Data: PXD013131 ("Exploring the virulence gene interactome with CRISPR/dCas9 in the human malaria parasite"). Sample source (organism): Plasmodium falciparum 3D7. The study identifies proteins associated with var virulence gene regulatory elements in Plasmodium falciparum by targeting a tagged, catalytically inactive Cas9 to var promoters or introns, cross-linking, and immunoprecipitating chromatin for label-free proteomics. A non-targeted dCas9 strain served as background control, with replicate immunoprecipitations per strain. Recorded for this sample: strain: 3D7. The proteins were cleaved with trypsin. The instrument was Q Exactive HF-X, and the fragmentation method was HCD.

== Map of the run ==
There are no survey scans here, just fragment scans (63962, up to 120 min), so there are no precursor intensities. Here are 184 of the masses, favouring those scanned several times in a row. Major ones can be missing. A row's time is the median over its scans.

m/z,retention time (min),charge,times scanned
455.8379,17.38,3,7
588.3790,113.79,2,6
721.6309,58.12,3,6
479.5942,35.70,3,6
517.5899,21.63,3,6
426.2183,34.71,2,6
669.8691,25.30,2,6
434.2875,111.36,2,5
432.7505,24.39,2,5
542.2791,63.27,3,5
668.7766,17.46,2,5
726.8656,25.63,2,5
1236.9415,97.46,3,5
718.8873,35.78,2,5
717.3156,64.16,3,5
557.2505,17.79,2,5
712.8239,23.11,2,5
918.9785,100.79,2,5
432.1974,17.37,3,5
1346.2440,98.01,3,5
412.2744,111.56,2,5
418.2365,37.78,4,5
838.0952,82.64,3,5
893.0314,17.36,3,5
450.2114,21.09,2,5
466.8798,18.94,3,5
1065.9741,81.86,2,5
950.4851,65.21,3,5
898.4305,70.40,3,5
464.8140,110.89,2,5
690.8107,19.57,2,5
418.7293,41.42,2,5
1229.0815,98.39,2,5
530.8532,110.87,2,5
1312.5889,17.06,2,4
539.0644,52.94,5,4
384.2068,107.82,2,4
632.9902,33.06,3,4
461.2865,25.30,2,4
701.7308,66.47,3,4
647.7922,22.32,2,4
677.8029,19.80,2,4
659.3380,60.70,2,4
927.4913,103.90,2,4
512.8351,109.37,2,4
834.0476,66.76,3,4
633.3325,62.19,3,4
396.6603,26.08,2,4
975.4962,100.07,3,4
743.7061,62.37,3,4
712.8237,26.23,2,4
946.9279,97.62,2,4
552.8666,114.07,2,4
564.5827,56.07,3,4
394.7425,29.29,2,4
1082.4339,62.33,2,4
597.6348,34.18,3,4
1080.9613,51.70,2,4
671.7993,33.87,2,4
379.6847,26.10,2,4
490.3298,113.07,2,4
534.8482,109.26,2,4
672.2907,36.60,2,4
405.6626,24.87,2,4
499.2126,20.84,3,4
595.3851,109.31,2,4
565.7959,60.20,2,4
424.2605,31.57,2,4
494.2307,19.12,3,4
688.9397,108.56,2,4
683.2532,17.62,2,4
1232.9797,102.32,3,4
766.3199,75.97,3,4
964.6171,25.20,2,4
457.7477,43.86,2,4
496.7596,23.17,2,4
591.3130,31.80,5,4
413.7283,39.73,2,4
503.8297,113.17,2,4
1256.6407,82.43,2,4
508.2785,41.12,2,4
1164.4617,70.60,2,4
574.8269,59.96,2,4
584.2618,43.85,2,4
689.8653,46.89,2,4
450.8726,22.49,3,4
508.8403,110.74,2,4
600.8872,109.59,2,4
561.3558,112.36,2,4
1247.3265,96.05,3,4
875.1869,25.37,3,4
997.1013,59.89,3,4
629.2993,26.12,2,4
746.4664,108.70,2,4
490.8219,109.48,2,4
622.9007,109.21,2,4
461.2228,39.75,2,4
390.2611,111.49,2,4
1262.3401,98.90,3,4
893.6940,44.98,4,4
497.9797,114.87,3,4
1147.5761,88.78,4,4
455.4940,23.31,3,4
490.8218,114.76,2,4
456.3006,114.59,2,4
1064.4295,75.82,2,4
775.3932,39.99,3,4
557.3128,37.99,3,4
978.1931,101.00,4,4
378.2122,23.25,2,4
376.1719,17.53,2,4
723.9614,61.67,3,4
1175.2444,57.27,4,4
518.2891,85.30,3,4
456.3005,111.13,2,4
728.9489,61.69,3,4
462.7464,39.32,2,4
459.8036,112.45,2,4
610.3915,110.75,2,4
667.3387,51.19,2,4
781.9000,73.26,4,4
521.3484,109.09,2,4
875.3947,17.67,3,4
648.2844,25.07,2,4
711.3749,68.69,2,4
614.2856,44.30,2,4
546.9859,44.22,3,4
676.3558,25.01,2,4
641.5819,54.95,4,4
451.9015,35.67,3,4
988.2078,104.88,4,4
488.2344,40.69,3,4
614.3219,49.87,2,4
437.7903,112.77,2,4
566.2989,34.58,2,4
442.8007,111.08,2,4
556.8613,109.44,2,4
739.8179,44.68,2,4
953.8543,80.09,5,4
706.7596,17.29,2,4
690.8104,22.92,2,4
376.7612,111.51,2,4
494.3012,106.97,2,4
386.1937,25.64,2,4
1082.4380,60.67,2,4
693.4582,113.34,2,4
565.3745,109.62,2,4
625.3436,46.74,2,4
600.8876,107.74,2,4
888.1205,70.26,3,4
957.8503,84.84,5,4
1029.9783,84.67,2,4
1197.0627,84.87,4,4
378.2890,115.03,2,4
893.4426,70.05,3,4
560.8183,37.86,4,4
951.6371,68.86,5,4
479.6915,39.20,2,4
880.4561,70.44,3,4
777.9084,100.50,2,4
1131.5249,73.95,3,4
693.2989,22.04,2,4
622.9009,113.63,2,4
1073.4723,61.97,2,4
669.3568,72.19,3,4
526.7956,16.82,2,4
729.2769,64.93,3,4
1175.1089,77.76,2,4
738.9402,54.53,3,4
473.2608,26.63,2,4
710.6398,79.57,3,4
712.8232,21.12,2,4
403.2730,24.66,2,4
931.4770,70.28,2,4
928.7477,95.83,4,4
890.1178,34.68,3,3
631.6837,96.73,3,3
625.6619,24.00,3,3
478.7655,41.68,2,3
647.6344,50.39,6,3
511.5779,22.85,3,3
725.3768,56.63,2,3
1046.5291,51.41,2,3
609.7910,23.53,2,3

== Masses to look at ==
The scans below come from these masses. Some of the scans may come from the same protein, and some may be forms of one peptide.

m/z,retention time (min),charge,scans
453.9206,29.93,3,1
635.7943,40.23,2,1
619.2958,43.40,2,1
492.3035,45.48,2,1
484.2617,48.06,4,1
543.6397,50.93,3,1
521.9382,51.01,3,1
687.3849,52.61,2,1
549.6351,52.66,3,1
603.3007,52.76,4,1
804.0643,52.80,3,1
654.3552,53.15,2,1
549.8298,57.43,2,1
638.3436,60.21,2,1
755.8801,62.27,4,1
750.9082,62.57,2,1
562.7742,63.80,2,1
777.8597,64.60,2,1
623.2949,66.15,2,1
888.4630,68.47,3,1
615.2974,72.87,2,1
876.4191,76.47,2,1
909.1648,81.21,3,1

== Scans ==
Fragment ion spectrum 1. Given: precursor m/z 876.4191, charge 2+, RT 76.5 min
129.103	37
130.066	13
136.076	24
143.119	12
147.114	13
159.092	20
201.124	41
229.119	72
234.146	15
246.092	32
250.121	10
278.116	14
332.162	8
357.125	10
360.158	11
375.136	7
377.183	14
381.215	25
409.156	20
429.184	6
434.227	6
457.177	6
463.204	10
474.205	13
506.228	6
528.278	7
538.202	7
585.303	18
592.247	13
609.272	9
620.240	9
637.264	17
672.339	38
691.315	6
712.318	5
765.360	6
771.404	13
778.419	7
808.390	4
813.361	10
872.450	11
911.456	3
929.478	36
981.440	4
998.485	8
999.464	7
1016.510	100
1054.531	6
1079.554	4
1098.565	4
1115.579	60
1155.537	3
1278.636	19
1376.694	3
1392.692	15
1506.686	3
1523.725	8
Proposed sequence: VEMNYVSGTVSGFFSK, probability 99%
From: Plasmepsin II (PMII, Q8I6V3) (or a close relative)
Peak identities:
- 147.114: y1
- 234.146: y2
- 381.215: y3
- 528.278: y4
- 585.303: y5
- 672.339: y6
- 771.404: y7
- 872.450: y8
- 929.478: y9
- 1016.510: y10
- 1115.579: y11
- 1278.636: y12
- 1392.692: y13
- 1523.725: y14
- 229.119: b2
- 360.158: b3
- 474.205: b4
- 637.264: b5
- 981.440: b9
- 129.103: y1-H2O
- 911.456: y9-H2O
- 998.485: y10-H2O
- 1098.565: y11-NH3
- 1506.686: y14-NH3
- 457.177: b4-NH3
- 620.240: b5-NH3
- 201.124: a2
- 332.162: a3
- 609.272: a5
- 246.092: internal MN
- 250.121: internal NY-CO
- 278.116: internal NY
- 357.125: internal EMN-H2O
- 375.136: internal EMN
- 377.183: internal NYV
- 409.156: internal MNY
- 538.202: internal EMNY
- 136.076: Y immonium

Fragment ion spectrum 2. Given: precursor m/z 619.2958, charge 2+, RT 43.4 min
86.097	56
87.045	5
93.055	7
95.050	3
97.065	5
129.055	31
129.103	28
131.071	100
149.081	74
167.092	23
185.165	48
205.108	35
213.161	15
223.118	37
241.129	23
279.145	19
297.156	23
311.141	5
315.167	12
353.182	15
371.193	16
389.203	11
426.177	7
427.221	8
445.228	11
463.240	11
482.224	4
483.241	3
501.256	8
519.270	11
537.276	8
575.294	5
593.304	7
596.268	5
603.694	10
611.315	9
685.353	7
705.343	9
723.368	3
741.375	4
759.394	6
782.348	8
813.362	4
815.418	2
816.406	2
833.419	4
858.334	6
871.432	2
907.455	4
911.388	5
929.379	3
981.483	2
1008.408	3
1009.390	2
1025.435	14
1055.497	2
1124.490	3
Proposed sequence: IVNEWNYDGK, probability 99%
From: Transcription elongation factor s-II, putative (PF3D7_0714500, Q8IBV2)
Peak identities:
- 482.224: y4
- 596.268: y5
- 782.348: y6
- 911.388: y7
- 1025.435: y8
- 1124.490: y9
- 213.161: b2
- 129.103: y1-H2O
- 1008.408: y8-NH3
- 185.165: a2
- 86.097: L/I immonium

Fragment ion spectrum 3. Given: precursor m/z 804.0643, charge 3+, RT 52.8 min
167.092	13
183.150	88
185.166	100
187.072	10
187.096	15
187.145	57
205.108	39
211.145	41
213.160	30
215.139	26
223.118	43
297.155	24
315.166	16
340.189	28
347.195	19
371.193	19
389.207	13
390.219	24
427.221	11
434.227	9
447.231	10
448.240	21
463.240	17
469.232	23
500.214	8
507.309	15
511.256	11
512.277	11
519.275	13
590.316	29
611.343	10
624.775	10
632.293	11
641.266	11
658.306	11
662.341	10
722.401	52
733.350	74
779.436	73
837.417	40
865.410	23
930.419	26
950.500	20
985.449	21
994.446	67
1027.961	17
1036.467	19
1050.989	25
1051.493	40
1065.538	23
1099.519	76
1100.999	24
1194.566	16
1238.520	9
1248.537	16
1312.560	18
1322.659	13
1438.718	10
Proposed sequence: LVPLEEYEDKEDIDSQGFRK, probability 99%
From: Uncharacterized protein (PF3D7_0828300, Q8IBB4)
Peak identities:
- 507.309: y4
- 722.401: y6
- 837.417: y7
- 950.500: y8
- 1065.538: y9
- 1194.566: y10
- 1322.659: y11
- 865.410: y14++
- 994.446: y16++
- 1050.989: y17++
- 1099.519: y18++
- 733.350: y18+++
- 213.160: b2
- 985.449: y16-H2O++
- 185.166: a2
- 340.189: internal PLE
- 469.232: internal PLEE
- 632.293: internal PLEEY
- 1051.493: y17++ M+1

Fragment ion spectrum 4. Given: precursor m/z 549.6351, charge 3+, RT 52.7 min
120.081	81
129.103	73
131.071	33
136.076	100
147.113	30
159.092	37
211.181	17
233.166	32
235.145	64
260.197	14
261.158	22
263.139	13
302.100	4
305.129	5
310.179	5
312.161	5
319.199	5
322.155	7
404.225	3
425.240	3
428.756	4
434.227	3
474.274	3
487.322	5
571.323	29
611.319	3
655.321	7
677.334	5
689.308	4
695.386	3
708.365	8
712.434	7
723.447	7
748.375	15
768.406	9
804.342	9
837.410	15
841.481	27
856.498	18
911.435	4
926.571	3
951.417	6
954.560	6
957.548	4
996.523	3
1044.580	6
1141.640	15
Proposed sequence: YVSGVPSYAHVLINK, probability 99%
From: Uncharacterized protein (PF3D7_0212500, O96205)
Peak identities:
- 147.113: y1
- 261.158: y2
- 487.322: y4
- 723.447: y6
- 957.548: y8
- 1044.580: y9
- 1141.640: y10
- 571.323: y10++
- 263.139: b2
- 129.103: y1-H2O
- 235.145: a2
- 655.321: internal PSYAHV
- 136.076: Y immonium

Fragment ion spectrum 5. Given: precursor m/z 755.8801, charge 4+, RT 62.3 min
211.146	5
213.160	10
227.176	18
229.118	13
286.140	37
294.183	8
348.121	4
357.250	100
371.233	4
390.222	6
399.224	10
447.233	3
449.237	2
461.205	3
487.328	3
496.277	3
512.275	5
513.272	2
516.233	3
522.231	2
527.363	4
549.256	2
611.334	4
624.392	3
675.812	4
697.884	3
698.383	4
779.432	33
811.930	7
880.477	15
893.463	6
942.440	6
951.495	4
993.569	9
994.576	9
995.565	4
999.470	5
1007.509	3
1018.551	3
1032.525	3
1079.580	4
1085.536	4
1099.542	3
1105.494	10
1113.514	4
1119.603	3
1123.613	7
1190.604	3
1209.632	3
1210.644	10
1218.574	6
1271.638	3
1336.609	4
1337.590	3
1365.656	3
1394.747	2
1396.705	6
Proposed sequence: LLLDSYTSNNNYEVDENNKGIHNLLK, probability 90%
From: Uncharacterized protein (PF3D7_1135400, Q8II11)
Peak identities:
- 487.328: y4
- 624.392: y5
- 1394.747: y12
- 697.884: y12++
- 811.930: y14++
- 227.176: b2
- 893.463: b8
- 1007.509: b9
- 1099.542: y19-NH3++
- 1218.574: b11-NH3
- 1105.494: b19-NH3++
- 698.383: y12++ M+1

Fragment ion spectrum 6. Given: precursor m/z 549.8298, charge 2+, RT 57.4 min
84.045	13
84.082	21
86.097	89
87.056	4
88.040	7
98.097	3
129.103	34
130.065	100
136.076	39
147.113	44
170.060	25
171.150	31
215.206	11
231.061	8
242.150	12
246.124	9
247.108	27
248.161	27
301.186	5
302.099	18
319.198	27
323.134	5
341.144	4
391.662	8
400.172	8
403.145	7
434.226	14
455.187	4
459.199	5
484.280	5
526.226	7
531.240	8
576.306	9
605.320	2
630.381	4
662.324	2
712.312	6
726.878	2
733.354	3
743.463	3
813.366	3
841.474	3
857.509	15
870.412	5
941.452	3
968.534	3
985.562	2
Proposed sequence: IQNIQELLK, probability 99%
From: Transcription elongation factor s-II, putative (PF3D7_0714500, Q8IBV2)
Peak identities:
- 147.113: y1
- 630.381: y5
- 743.463: y6
- 857.509: y7
- 985.562: y8
- 242.150: b2
- 129.103: y1-H2O
- 968.534: y8-NH3
- 484.280: y8-H2O++
- 84.045: E-H2O immonium
- 84.082: K-NH3 immonium
- 86.097: L/I immonium
- 87.056: N immonium

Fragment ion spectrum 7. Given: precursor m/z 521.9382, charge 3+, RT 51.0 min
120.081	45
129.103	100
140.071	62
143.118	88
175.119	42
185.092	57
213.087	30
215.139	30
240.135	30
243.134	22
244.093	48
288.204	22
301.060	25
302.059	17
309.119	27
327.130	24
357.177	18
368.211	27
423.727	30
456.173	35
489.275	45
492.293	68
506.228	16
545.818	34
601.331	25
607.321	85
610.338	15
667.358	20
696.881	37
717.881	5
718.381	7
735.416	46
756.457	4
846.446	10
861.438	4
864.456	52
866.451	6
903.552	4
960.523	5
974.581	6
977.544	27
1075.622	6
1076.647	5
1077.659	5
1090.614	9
Proposed sequence: ETNELLEKDGFIR, probability 99%
From: Long-chain-fatty-acid--CoA ligase (PF3D7_0525100, Q8I3L4)
Peak identities:
- 175.119: y1
- 288.204: y2
- 492.293: y4
- 607.321: y5
- 735.416: y6
- 368.211: y6++
- 864.456: y7
- 977.544: y8
- 489.275: y8++
- 545.818: y9++
- 610.338: y10++
- 667.358: y11++
- 717.881: y12++
- 846.446: y7-H2O
- 423.727: y7-H2O++
- 960.523: y8-NH3
- 601.331: y10-H2O++
- 213.087: b2-H2O
- 327.130: b3-H2O
- 456.173: b4-H2O
- 215.139: internal EL-CO
- 243.134: internal EL
- 244.093: internal NE
- 357.177: internal NEL
- 120.081: F immonium
- 718.381: y12++ M+1

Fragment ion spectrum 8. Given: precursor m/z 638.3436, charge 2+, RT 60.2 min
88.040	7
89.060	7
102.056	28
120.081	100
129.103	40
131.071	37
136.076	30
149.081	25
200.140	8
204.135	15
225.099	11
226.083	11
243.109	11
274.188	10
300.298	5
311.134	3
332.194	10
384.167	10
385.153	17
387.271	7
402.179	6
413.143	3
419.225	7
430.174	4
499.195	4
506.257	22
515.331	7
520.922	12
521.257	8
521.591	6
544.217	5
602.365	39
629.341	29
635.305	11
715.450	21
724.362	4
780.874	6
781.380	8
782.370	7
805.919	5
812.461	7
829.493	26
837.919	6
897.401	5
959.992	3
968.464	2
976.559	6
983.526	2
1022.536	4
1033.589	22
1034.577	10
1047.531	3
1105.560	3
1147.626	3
Proposed sequence: QNGFNLSQIVR, probability 99%
From: N-acetyltransferase, GNAT family, putative (PF3D7_1437000, Q8IL96)
Peak identities:
- 274.188: y2
- 387.271: y3
- 515.331: y4
- 602.365: y5
- 715.450: y6
- 829.493: y7
- 976.559: y8
- 1033.589: y9
- 1147.626: y10
- 243.109: b2
- 812.461: y7-NH3
- 225.099: b2-H2O
- 226.083: b2-NH3
- 430.174: b4-NH3
- 544.217: b5-NH3
- 629.341: precursor-H2O++
- 120.081: F immonium

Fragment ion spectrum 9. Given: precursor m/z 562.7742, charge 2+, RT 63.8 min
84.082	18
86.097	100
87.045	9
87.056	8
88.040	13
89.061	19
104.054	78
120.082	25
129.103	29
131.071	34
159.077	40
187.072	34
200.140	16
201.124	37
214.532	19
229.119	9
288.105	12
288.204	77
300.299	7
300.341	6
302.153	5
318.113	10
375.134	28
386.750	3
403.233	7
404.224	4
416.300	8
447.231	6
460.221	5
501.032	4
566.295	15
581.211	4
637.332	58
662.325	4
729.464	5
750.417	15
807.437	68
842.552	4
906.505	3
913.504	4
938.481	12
Proposed sequence: DAMGIAYDLR, probability 99%
From: Uncharacterized protein (PF3D7_0828300, Q8IBB4)
Peak identities:
- 288.204: y2
- 403.233: y3
- 566.295: y4
- 637.332: y5
- 750.417: y6
- 807.437: y7
- 404.224: y7++
- 938.481: y8
- 187.072: b2
- 318.113: b3
- 375.134: b4
- 88.040: a1
- 159.077: a2
- 201.124: internal DL-CO
- 229.119: internal DL
- 302.153: internal MGI
- 86.097: L/I immonium
- 104.054: M immonium

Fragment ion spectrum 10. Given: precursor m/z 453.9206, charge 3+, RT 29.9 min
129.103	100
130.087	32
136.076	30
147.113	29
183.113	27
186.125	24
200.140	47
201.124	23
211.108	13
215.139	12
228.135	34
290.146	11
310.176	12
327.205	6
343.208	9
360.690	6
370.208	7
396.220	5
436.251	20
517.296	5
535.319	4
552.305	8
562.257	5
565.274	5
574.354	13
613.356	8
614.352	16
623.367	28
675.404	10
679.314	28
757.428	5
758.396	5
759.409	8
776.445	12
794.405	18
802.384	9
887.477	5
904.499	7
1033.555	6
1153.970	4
Proposed sequence: LNVEQTTGEIKK, probability 99%
From: histone acetyltransferase (PF3D7_0416400, C0H4A7)
Peak identities:
- 147.113: y1
- 574.354: y5
- 675.404: y6
- 776.445: y7
- 904.499: y8
- 1033.555: y9
- 228.135: b2
- 327.205: b3
- 129.103: y1-H2O
- 130.087: y1-NH3
- 887.477: y8-NH3
- 211.108: b2-NH3
- 310.176: b3-NH3
- 200.140: a2

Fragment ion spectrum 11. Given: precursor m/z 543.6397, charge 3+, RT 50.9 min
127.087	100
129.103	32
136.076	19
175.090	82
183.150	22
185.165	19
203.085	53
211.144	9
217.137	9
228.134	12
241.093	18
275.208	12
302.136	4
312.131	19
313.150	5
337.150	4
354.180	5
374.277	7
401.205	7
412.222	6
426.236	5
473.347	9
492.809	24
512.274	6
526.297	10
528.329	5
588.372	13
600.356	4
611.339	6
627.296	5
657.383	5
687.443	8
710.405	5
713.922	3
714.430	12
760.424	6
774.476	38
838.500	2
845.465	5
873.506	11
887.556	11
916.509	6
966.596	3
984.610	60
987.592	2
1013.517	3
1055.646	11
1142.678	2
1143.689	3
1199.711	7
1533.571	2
Proposed sequence: AMLNGSAPISVDVVKK, probability 99%
From: Long-chain-fatty-acid--CoA ligase (PF3D7_0525100, Q8I3L4)
Peak identities:
- 275.208: y2
- 374.277: y3
- 473.347: y4
- 588.372: y5
- 687.443: y6
- 774.476: y7
- 887.556: y8
- 984.610: y9
- 492.809: y9++
- 1055.646: y10
- 528.329: y10++
- 1142.678: y11
- 1199.711: y12
- 600.356: y12++
- 657.383: y13++
- 713.922: y14++
- 203.085: b2
- 129.103: y1-H2O
- 966.596: y9-H2O
- 627.296: b7-H2O
- 175.090: a2
- 183.150: internal PI-CO
- 211.144: internal PI
- 228.134: internal LN
- 302.136: internal SVD
- 313.150: internal GSAP
- 401.205: internal SVDV
- 512.274: internal PISVD
- 611.339: internal PISVDV

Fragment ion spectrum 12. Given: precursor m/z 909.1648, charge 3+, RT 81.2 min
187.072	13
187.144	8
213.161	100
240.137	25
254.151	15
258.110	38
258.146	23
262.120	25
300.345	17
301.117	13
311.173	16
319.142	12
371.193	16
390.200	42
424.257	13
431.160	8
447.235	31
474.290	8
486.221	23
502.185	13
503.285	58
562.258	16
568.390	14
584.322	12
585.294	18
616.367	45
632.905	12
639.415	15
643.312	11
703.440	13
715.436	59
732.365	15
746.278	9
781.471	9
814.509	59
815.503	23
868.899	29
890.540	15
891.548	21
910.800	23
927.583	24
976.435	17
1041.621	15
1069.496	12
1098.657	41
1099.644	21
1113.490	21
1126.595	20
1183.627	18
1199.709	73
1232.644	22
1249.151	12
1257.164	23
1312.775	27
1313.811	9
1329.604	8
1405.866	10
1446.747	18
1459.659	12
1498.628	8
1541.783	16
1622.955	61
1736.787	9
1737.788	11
Proposed sequence: IVFNGEADEKPNVITGNLVVILNEK, probability 99%
From: HSP40, subfamily A (PF3D7_1437900, Q8IL88)
Peak identities:
- 390.200: y3
- 503.285: y4
- 616.367: y5
- 715.436: y6
- 814.509: y7
- 927.583: y8
- 1041.621: y9
- 1098.657: y10
- 1199.709: y11
- 1312.775: y12
- 1622.955: y15
- 1126.595: y21++
- 1183.627: y22++
- 1257.164: y23++
- 213.161: b2
- 258.146: y2-H2O
- 643.312: b6-NH3
- 187.072: internal GE
- 258.110: internal GEA
- 262.120: internal FN
- 301.117: internal NGE
- 311.173: internal PNV
- 319.142: internal FNG
- 424.257: internal PNVI

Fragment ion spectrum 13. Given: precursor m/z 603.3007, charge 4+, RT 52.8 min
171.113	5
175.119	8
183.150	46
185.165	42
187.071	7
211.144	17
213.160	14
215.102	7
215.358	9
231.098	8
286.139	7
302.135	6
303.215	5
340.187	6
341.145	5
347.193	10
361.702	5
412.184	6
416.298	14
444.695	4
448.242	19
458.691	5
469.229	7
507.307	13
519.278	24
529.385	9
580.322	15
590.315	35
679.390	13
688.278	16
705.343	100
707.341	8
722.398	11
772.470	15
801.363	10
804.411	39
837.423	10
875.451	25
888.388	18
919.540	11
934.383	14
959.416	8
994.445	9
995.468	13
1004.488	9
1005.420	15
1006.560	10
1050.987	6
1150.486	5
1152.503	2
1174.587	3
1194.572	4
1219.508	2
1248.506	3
The same neutral mass as scan 3, at another charge and at about the same time. The peaks in common include scan 3's b2, y4, y6, y7, y10, y16++ and y17++.
Proposed sequence: LVPLEEYEDKEDIDSQGFRK, probability 90%
From: Uncharacterized protein (PF3D7_0828300, Q8IBB4)
Peak identities:
- 303.215: y2
- 507.307: y4
- 722.398: y6
- 361.702: y6++
- 837.423: y7
- 1194.572: y10
- 994.445: y16++
- 1050.987: y17++
- 213.160: b2
- 185.165: a2

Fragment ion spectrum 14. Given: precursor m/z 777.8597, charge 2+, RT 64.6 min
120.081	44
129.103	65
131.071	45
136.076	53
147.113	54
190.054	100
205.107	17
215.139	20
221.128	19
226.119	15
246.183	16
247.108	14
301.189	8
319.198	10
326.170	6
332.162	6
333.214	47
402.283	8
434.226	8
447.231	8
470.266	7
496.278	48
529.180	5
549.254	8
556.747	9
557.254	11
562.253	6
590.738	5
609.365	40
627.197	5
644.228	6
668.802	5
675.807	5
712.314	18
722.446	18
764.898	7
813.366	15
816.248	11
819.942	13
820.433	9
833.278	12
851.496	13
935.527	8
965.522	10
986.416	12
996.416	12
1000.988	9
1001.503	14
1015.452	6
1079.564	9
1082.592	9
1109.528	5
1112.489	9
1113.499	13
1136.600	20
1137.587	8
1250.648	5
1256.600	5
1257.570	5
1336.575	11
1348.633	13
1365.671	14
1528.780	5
Proposed sequence: (ac)-M(ox)DNGNNEILYSVK, probability 99%
From: Long-chain-fatty-acid--CoA ligase (PF3D7_0525100, Q8I3L4)
Peak identities:
- 147.113: y1
- 246.183: y2
- 333.214: y3
- 496.278: y4
- 609.365: y5
- 722.446: y6
- 851.496: y7
- 965.522: y8
- 1079.564: y9
- 1136.600: y10
- 1250.648: y11
- 1365.671: y12
- 190.054: b1
- 833.278: b7
- 129.103: y1-H2O
- 1348.633: y12-NH3
- 816.248: b7-NH3
- 470.266: internal NEIL
- 136.076: Y immonium

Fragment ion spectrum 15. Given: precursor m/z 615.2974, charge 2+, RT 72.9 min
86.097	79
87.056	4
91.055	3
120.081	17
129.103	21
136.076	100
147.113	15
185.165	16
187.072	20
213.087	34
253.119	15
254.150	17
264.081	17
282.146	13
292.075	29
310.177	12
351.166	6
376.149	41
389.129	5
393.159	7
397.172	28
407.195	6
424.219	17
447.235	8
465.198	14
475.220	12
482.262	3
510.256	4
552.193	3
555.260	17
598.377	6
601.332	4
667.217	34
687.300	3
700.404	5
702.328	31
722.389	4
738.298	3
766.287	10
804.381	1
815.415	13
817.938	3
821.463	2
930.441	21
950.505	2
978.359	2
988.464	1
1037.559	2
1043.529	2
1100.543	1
Proposed sequence: EGIDLFMNYK, probability 99%
From: HSP40, subfamily A (PF3D7_1437900, Q8IL88)
Peak identities:
- 147.113: y1
- 310.177: y2
- 424.219: y3
- 555.260: y4
- 702.328: y5
- 815.415: y6
- 930.441: y7
- 1043.529: y8
- 1100.543: y9
- 187.072: b2
- 129.103: y1-H2O
- 407.195: y3-NH3
- 282.146: b3-H2O
- 397.172: b4-H2O
- 510.256: b5-H2O
- 393.159: internal FMN
- 86.097: L/I immonium
- 87.056: N immonium
- 120.081: F immonium
- 136.076: Y immonium

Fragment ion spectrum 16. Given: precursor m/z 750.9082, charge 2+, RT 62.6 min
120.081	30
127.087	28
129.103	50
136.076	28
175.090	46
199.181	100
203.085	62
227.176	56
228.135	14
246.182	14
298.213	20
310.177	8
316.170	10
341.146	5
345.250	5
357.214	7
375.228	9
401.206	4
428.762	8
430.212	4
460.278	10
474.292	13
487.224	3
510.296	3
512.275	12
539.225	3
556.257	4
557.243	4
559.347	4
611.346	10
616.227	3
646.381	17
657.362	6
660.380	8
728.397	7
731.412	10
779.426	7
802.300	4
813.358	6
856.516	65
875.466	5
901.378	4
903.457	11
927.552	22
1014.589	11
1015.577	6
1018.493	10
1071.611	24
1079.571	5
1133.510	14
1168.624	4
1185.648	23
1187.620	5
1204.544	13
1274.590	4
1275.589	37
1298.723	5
Relative to scan 11, the neutral mass is about 128.10 Da lighter. Recurring here: scan 11's b2. Moved by the same mass: that scan's y3 to 246.182 (y2 here), y4 to 345.250 (y3 here), y5 to 460.278 (y4 here), y6 to 559.347 (y5 here), y7 to 646.381 (y6 here).
Proposed sequence: AMLNGSAPISVDVVK, probability 99%
From: Long-chain-fatty-acid--CoA ligase (PF3D7_0525100, Q8I3L4)
Peak identities:
- 246.182: y2
- 345.250: y3
- 460.278: y4
- 559.347: y5
- 646.381: y6
- 856.516: y8
- 428.762: y8++
- 927.552: y9
- 1014.589: y10
- 1071.611: y11
- 1185.648: y12
- 1298.723: y13
- 203.085: b2
- 316.170: b3
- 430.212: b4
- 129.103: y1-H2O
- 1168.624: y12-NH3
- 556.257: b6-H2O
- 557.243: b6-NH3
- 175.090: a2
- 401.206: internal SVDV
- 512.275: internal PISVD
- 611.346: internal PISVDV

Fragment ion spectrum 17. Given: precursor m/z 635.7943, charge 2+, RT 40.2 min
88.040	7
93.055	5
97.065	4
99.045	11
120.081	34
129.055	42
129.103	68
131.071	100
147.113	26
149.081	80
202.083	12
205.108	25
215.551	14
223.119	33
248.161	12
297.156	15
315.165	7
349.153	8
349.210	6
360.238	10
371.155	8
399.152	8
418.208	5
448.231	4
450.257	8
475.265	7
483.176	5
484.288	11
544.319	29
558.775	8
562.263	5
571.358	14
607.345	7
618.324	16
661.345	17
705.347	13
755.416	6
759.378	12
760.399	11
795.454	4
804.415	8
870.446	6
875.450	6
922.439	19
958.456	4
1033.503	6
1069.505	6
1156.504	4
Proposed sequence: NSFYNNLENR, probability 70%
From: Uncharacterized protein (PF3D7_0212500, O96205), if the peptide is right
Peak identities:
- 418.208: y3
- 759.378: y6
- 922.439: y7
- 1069.505: y8
- 202.083: b2
- 349.153: b3
- 120.081: F immonium

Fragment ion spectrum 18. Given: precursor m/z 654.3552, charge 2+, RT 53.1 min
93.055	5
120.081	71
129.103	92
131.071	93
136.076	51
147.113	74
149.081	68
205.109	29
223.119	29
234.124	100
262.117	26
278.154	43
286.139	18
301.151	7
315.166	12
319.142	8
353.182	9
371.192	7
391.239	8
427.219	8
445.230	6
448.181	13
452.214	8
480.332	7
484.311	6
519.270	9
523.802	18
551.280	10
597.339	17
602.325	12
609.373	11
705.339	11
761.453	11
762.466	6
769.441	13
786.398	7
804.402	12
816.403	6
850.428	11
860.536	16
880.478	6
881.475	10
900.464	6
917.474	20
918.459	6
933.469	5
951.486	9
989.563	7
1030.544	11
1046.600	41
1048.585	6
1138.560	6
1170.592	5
Proposed sequence: NFGEVKELIMK, probability 99%
From: Long-chain-fatty-acid--CoA ligase (PF3D7_0525100, Q8I3L4)
Peak identities:
- 147.113: y1
- 278.154: y2
- 391.239: y3
- 761.453: y6
- 860.536: y7
- 989.563: y8
- 1046.600: y9
- 523.802: y9++
- 597.339: y10++
- 262.117: b2
- 319.142: b3
- 448.181: b4
- 804.402: b7
- 917.474: b8
- 1030.544: b9
- 129.103: y1-H2O
- 900.464: b8-NH3
- 234.124: a2
- 286.139: internal GEV
- 484.311: internal KELI
- 120.081: F immonium

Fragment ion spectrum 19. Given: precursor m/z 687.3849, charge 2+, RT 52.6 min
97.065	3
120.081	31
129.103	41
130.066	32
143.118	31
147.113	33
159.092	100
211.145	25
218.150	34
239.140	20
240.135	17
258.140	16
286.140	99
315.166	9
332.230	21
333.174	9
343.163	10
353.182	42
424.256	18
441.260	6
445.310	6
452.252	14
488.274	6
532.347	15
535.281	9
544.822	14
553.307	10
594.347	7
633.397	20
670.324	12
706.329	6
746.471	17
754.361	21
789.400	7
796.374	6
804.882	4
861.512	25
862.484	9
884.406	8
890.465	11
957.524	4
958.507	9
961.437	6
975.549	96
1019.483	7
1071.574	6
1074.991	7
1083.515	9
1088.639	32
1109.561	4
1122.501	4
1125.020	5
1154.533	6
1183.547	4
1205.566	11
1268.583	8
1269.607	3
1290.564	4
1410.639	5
Proposed sequence: ADVINDLTSIGKK, probability 99%
From: Long-chain-fatty-acid--CoA ligase (PF3D7_0525100, Q8I3L4)
Peak identities:
- 147.113: y1
- 332.230: y3
- 445.310: y4
- 532.347: y5
- 633.397: y6
- 746.471: y7
- 861.512: y8
- 975.549: y9
- 488.274: y9++
- 1088.639: y10
- 544.822: y10++
- 594.347: y11++
- 286.140: b3
- 129.103: y1-H2O
- 957.524: y9-H2O
- 958.507: y9-NH3
- 258.140: a3
- 343.163: internal IND

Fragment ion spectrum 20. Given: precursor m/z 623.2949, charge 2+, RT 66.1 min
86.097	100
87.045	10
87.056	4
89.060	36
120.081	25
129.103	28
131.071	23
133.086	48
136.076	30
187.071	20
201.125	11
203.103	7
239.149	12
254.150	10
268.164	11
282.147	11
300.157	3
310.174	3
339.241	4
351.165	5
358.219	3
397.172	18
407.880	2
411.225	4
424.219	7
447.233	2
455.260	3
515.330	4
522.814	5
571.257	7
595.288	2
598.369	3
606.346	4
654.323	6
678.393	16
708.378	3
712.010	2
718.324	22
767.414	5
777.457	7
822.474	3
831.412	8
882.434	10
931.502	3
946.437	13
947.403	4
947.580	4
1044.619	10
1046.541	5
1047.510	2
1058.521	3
Relative to scan 15, the neutral mass is about 15.99 Da heavier. The peaks in common include that scan's b2, y2 and y3. Shifted by that mass: that scan's y4 to 571.257, y5 to 718.324, y6 to 831.412, y7 to 946.437.
Proposed sequence: EGIDLFM(ox)NYK, probability 99%
From: HSP40, subfamily A (PF3D7_1437900, Q8IL88)
Peak identities:
- 310.174: y2
- 424.219: y3
- 571.257: y4
- 718.324: y5
- 831.412: y6
- 946.437: y7
- 187.071: b2
- 300.157: b3
- 129.103: y1-H2O
- 654.323: y5-CH4SO
- 767.414: y6-CH4SO
- 882.434: y7-CH4SO
- 282.147: b3-H2O
- 397.172: b4-H2O
- 86.097: L/I immonium
- 87.056: N immonium
- 120.081: F immonium
- 136.076: Y immonium

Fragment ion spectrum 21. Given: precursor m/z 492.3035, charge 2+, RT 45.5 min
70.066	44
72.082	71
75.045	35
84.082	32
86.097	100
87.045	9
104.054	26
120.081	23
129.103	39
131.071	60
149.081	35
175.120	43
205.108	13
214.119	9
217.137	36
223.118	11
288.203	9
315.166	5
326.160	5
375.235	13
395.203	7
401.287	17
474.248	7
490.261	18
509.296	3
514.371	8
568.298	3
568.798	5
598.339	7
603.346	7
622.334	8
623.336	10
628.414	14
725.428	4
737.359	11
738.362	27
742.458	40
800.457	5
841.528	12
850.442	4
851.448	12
Proposed sequence: AAVNNILIR, probability 99%
From: histone acetyltransferase (PF3D7_0416400, C0H4A7)
Peak identities:
- 175.120: y1
- 288.203: y2
- 401.287: y3
- 514.371: y4
- 628.414: y5
- 742.458: y6
- 841.528: y7
- 725.428: y6-NH3
- 72.082: V immonium
- 86.097: L/I immonium

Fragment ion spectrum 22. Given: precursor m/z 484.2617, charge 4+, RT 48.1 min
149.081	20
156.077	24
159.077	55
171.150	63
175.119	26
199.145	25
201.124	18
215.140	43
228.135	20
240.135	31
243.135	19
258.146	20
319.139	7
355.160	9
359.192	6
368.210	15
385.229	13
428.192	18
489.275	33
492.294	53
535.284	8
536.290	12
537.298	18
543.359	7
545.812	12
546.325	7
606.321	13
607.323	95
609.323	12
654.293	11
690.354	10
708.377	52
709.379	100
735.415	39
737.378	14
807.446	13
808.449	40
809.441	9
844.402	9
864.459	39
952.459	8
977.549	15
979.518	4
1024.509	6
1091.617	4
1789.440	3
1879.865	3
Relative to scan 7, the neutral mass is about 370.22 Da heavier. Shared peaks include scan 7's y4, y5, y6, y6++, y7, y8, y8++ and y9++.
Proposed sequence: LEKETNELLEKDGFIR, probability 99%
From: Long-chain-fatty-acid--CoA ligase (PF3D7_0525100, Q8I3L4)
Peak identities:
- 175.119: y1
- 492.294: y4
- 607.323: y5
- 735.415: y6
- 368.210: y6++
- 864.459: y7
- 977.549: y8
- 489.275: y8++
- 545.812: y9++
- 243.135: b2
- 844.402: b7
- 537.298: y9-NH3++
- 709.379: y12-NH3++
- 215.140: a2
- 240.135: internal EK-H2O
- 258.146: internal EK
- 359.192: internal KET

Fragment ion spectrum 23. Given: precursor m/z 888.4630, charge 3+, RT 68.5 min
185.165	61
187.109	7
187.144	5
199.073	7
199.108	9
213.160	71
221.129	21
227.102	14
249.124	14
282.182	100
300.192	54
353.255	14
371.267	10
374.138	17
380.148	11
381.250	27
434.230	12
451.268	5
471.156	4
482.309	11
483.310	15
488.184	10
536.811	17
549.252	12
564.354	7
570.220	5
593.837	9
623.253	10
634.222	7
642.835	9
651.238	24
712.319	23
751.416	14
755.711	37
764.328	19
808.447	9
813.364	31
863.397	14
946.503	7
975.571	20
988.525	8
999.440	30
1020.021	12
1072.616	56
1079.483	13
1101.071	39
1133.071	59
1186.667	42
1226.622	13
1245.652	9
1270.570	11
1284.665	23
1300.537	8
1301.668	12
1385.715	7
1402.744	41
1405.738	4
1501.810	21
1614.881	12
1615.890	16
Proposed sequence: LVSVPEM(ox)NYLVTDNPPKGELYLR, probability 99%
From: Long-chain-fatty-acid--CoA ligase (PF3D7_0525100, Q8I3L4)
Peak identities:
- 451.268: y3
- 564.354: y4
- 975.571: y8
- 1072.616: y9
- 536.811: y9++
- 1186.667: y10
- 593.837: y10++
- 1301.668: y11
- 1402.744: y12
- 1501.810: y13
- 751.416: y13++
- 1614.881: y14
- 946.503: y16++
- 1020.021: y17++
- 1133.071: y19++
- 213.160: b2
- 300.192: b3
- 1284.665: y11-NH3
- 642.835: y11-NH3++
- 1385.715: y12-NH3
- 1101.071: y19-CH4SO++
- 282.182: b3-H2O
- 381.250: b4-H2O
- 185.165: a2
- 187.109: internal VS
- 199.108: internal PE-CO
- 227.102: internal PE
- 374.138: internal PEM(ox)
- 488.184: internal PEM(ox)N
- 764.328: internal PEM(ox)NYL
- 1615.890: y14 M+1

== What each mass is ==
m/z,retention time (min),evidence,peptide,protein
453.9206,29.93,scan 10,LNVEQTTGEIKK,histone acetyltransferase (C0H4A7)
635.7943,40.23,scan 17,NSFYNNLENR (uncertain),"Uncharacterized protein (O96205), if the peptide is right"
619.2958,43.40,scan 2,IVNEWNYDGK,"Transcription elongation factor s-II, putative (Q8IBV2)"
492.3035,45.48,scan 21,AAVNNILIR,histone acetyltransferase (C0H4A7)
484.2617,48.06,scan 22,LEKETNELLEKDGFIR,Long-chain-fatty-acid--CoA ligase (Q8I3L4)
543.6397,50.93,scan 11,AMLNGSAPISVDVVKK,Long-chain-fatty-acid--CoA ligase (Q8I3L4)
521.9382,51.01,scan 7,ETNELLEKDGFIR,Long-chain-fatty-acid--CoA ligase (Q8I3L4)
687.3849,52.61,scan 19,ADVINDLTSIGKK,Long-chain-fatty-acid--CoA ligase (Q8I3L4)
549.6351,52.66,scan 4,YVSGVPSYAHVLINK,Uncharacterized protein (O96205)
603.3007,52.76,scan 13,LVPLEEYEDKEDIDSQGFRK,Uncharacterized protein (Q8IBB4)
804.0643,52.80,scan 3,LVPLEEYEDKEDIDSQGFRK,Uncharacterized protein (Q8IBB4)
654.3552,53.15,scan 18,NFGEVKELIMK,Long-chain-fatty-acid--CoA ligase (Q8I3L4)
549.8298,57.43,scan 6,IQNIQELLK,"Transcription elongation factor s-II, putative (Q8IBV2)"
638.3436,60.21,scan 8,QNGFNLSQIVR,"N-acetyltransferase, GNAT family, putative (Q8IL96)"
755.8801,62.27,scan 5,LLLDSYTSNNNYEVDENNKGIHNLLK,Uncharacterized protein (Q8II11)
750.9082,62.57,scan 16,AMLNGSAPISVDVVK,Long-chain-fatty-acid--CoA ligase (Q8I3L4)
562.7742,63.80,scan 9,DAMGIAYDLR,Uncharacterized protein (Q8IBB4)
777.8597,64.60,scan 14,(ac)-M(ox)DNGNNEILYSVK,Long-chain-fatty-acid--CoA ligase (Q8I3L4)
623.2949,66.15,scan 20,EGIDLFM(ox)NYK,"HSP40, subfamily A (Q8IL88)"
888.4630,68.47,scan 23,LVSVPEM(ox)NYLVTDNPPKGELYLR,Long-chain-fatty-acid--CoA ligase (Q8I3L4)
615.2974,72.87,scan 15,EGIDLFMNYK,"HSP40, subfamily A (Q8IL88)"
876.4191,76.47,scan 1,VEMNYVSGTVSGFFSK,PMII (or a close relative)
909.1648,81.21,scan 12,IVFNGEADEKPNVITGNLVVILNEK,"HSP40, subfamily A (Q8IL88)"

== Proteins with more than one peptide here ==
- Scans 2 and 6: 2 peptides of Transcription elongation factor s-II, putative (PF3D7_0714500, Q8IBV2). These scans cover residues 12-20 and 215-224 of its 403 residues.
- Scans 3, 9 and 13: 2 peptides of Uncharacterized protein (PF3D7_0828300, Q8IBB4). These scans cover residues 441-460 and 473-482 of its 552 residues.
- Scans 7, 11, 14, 16, 18, 19, 22 and 23: 8 peptides of Long-chain-fatty-acid--CoA ligase (PF3D7_0525100, Q8I3L4). These scans cover residues 1-13, 82-92, 402-417, 463-485, 497-512 and 607-619 of its 673 residues.
- Scans 10 and 21: 2 peptides of histone acetyltransferase (PF3D7_0416400, C0H4A7). These scans cover residues 9-20 and 275-283 of its 1259 residues.
- Scans 12, 15 and 20: 2 peptides of HSP40, subfamily A (PF3D7_1437900, Q8IL88). These scans cover residues 236-260 and 268-277 of its 424 residues.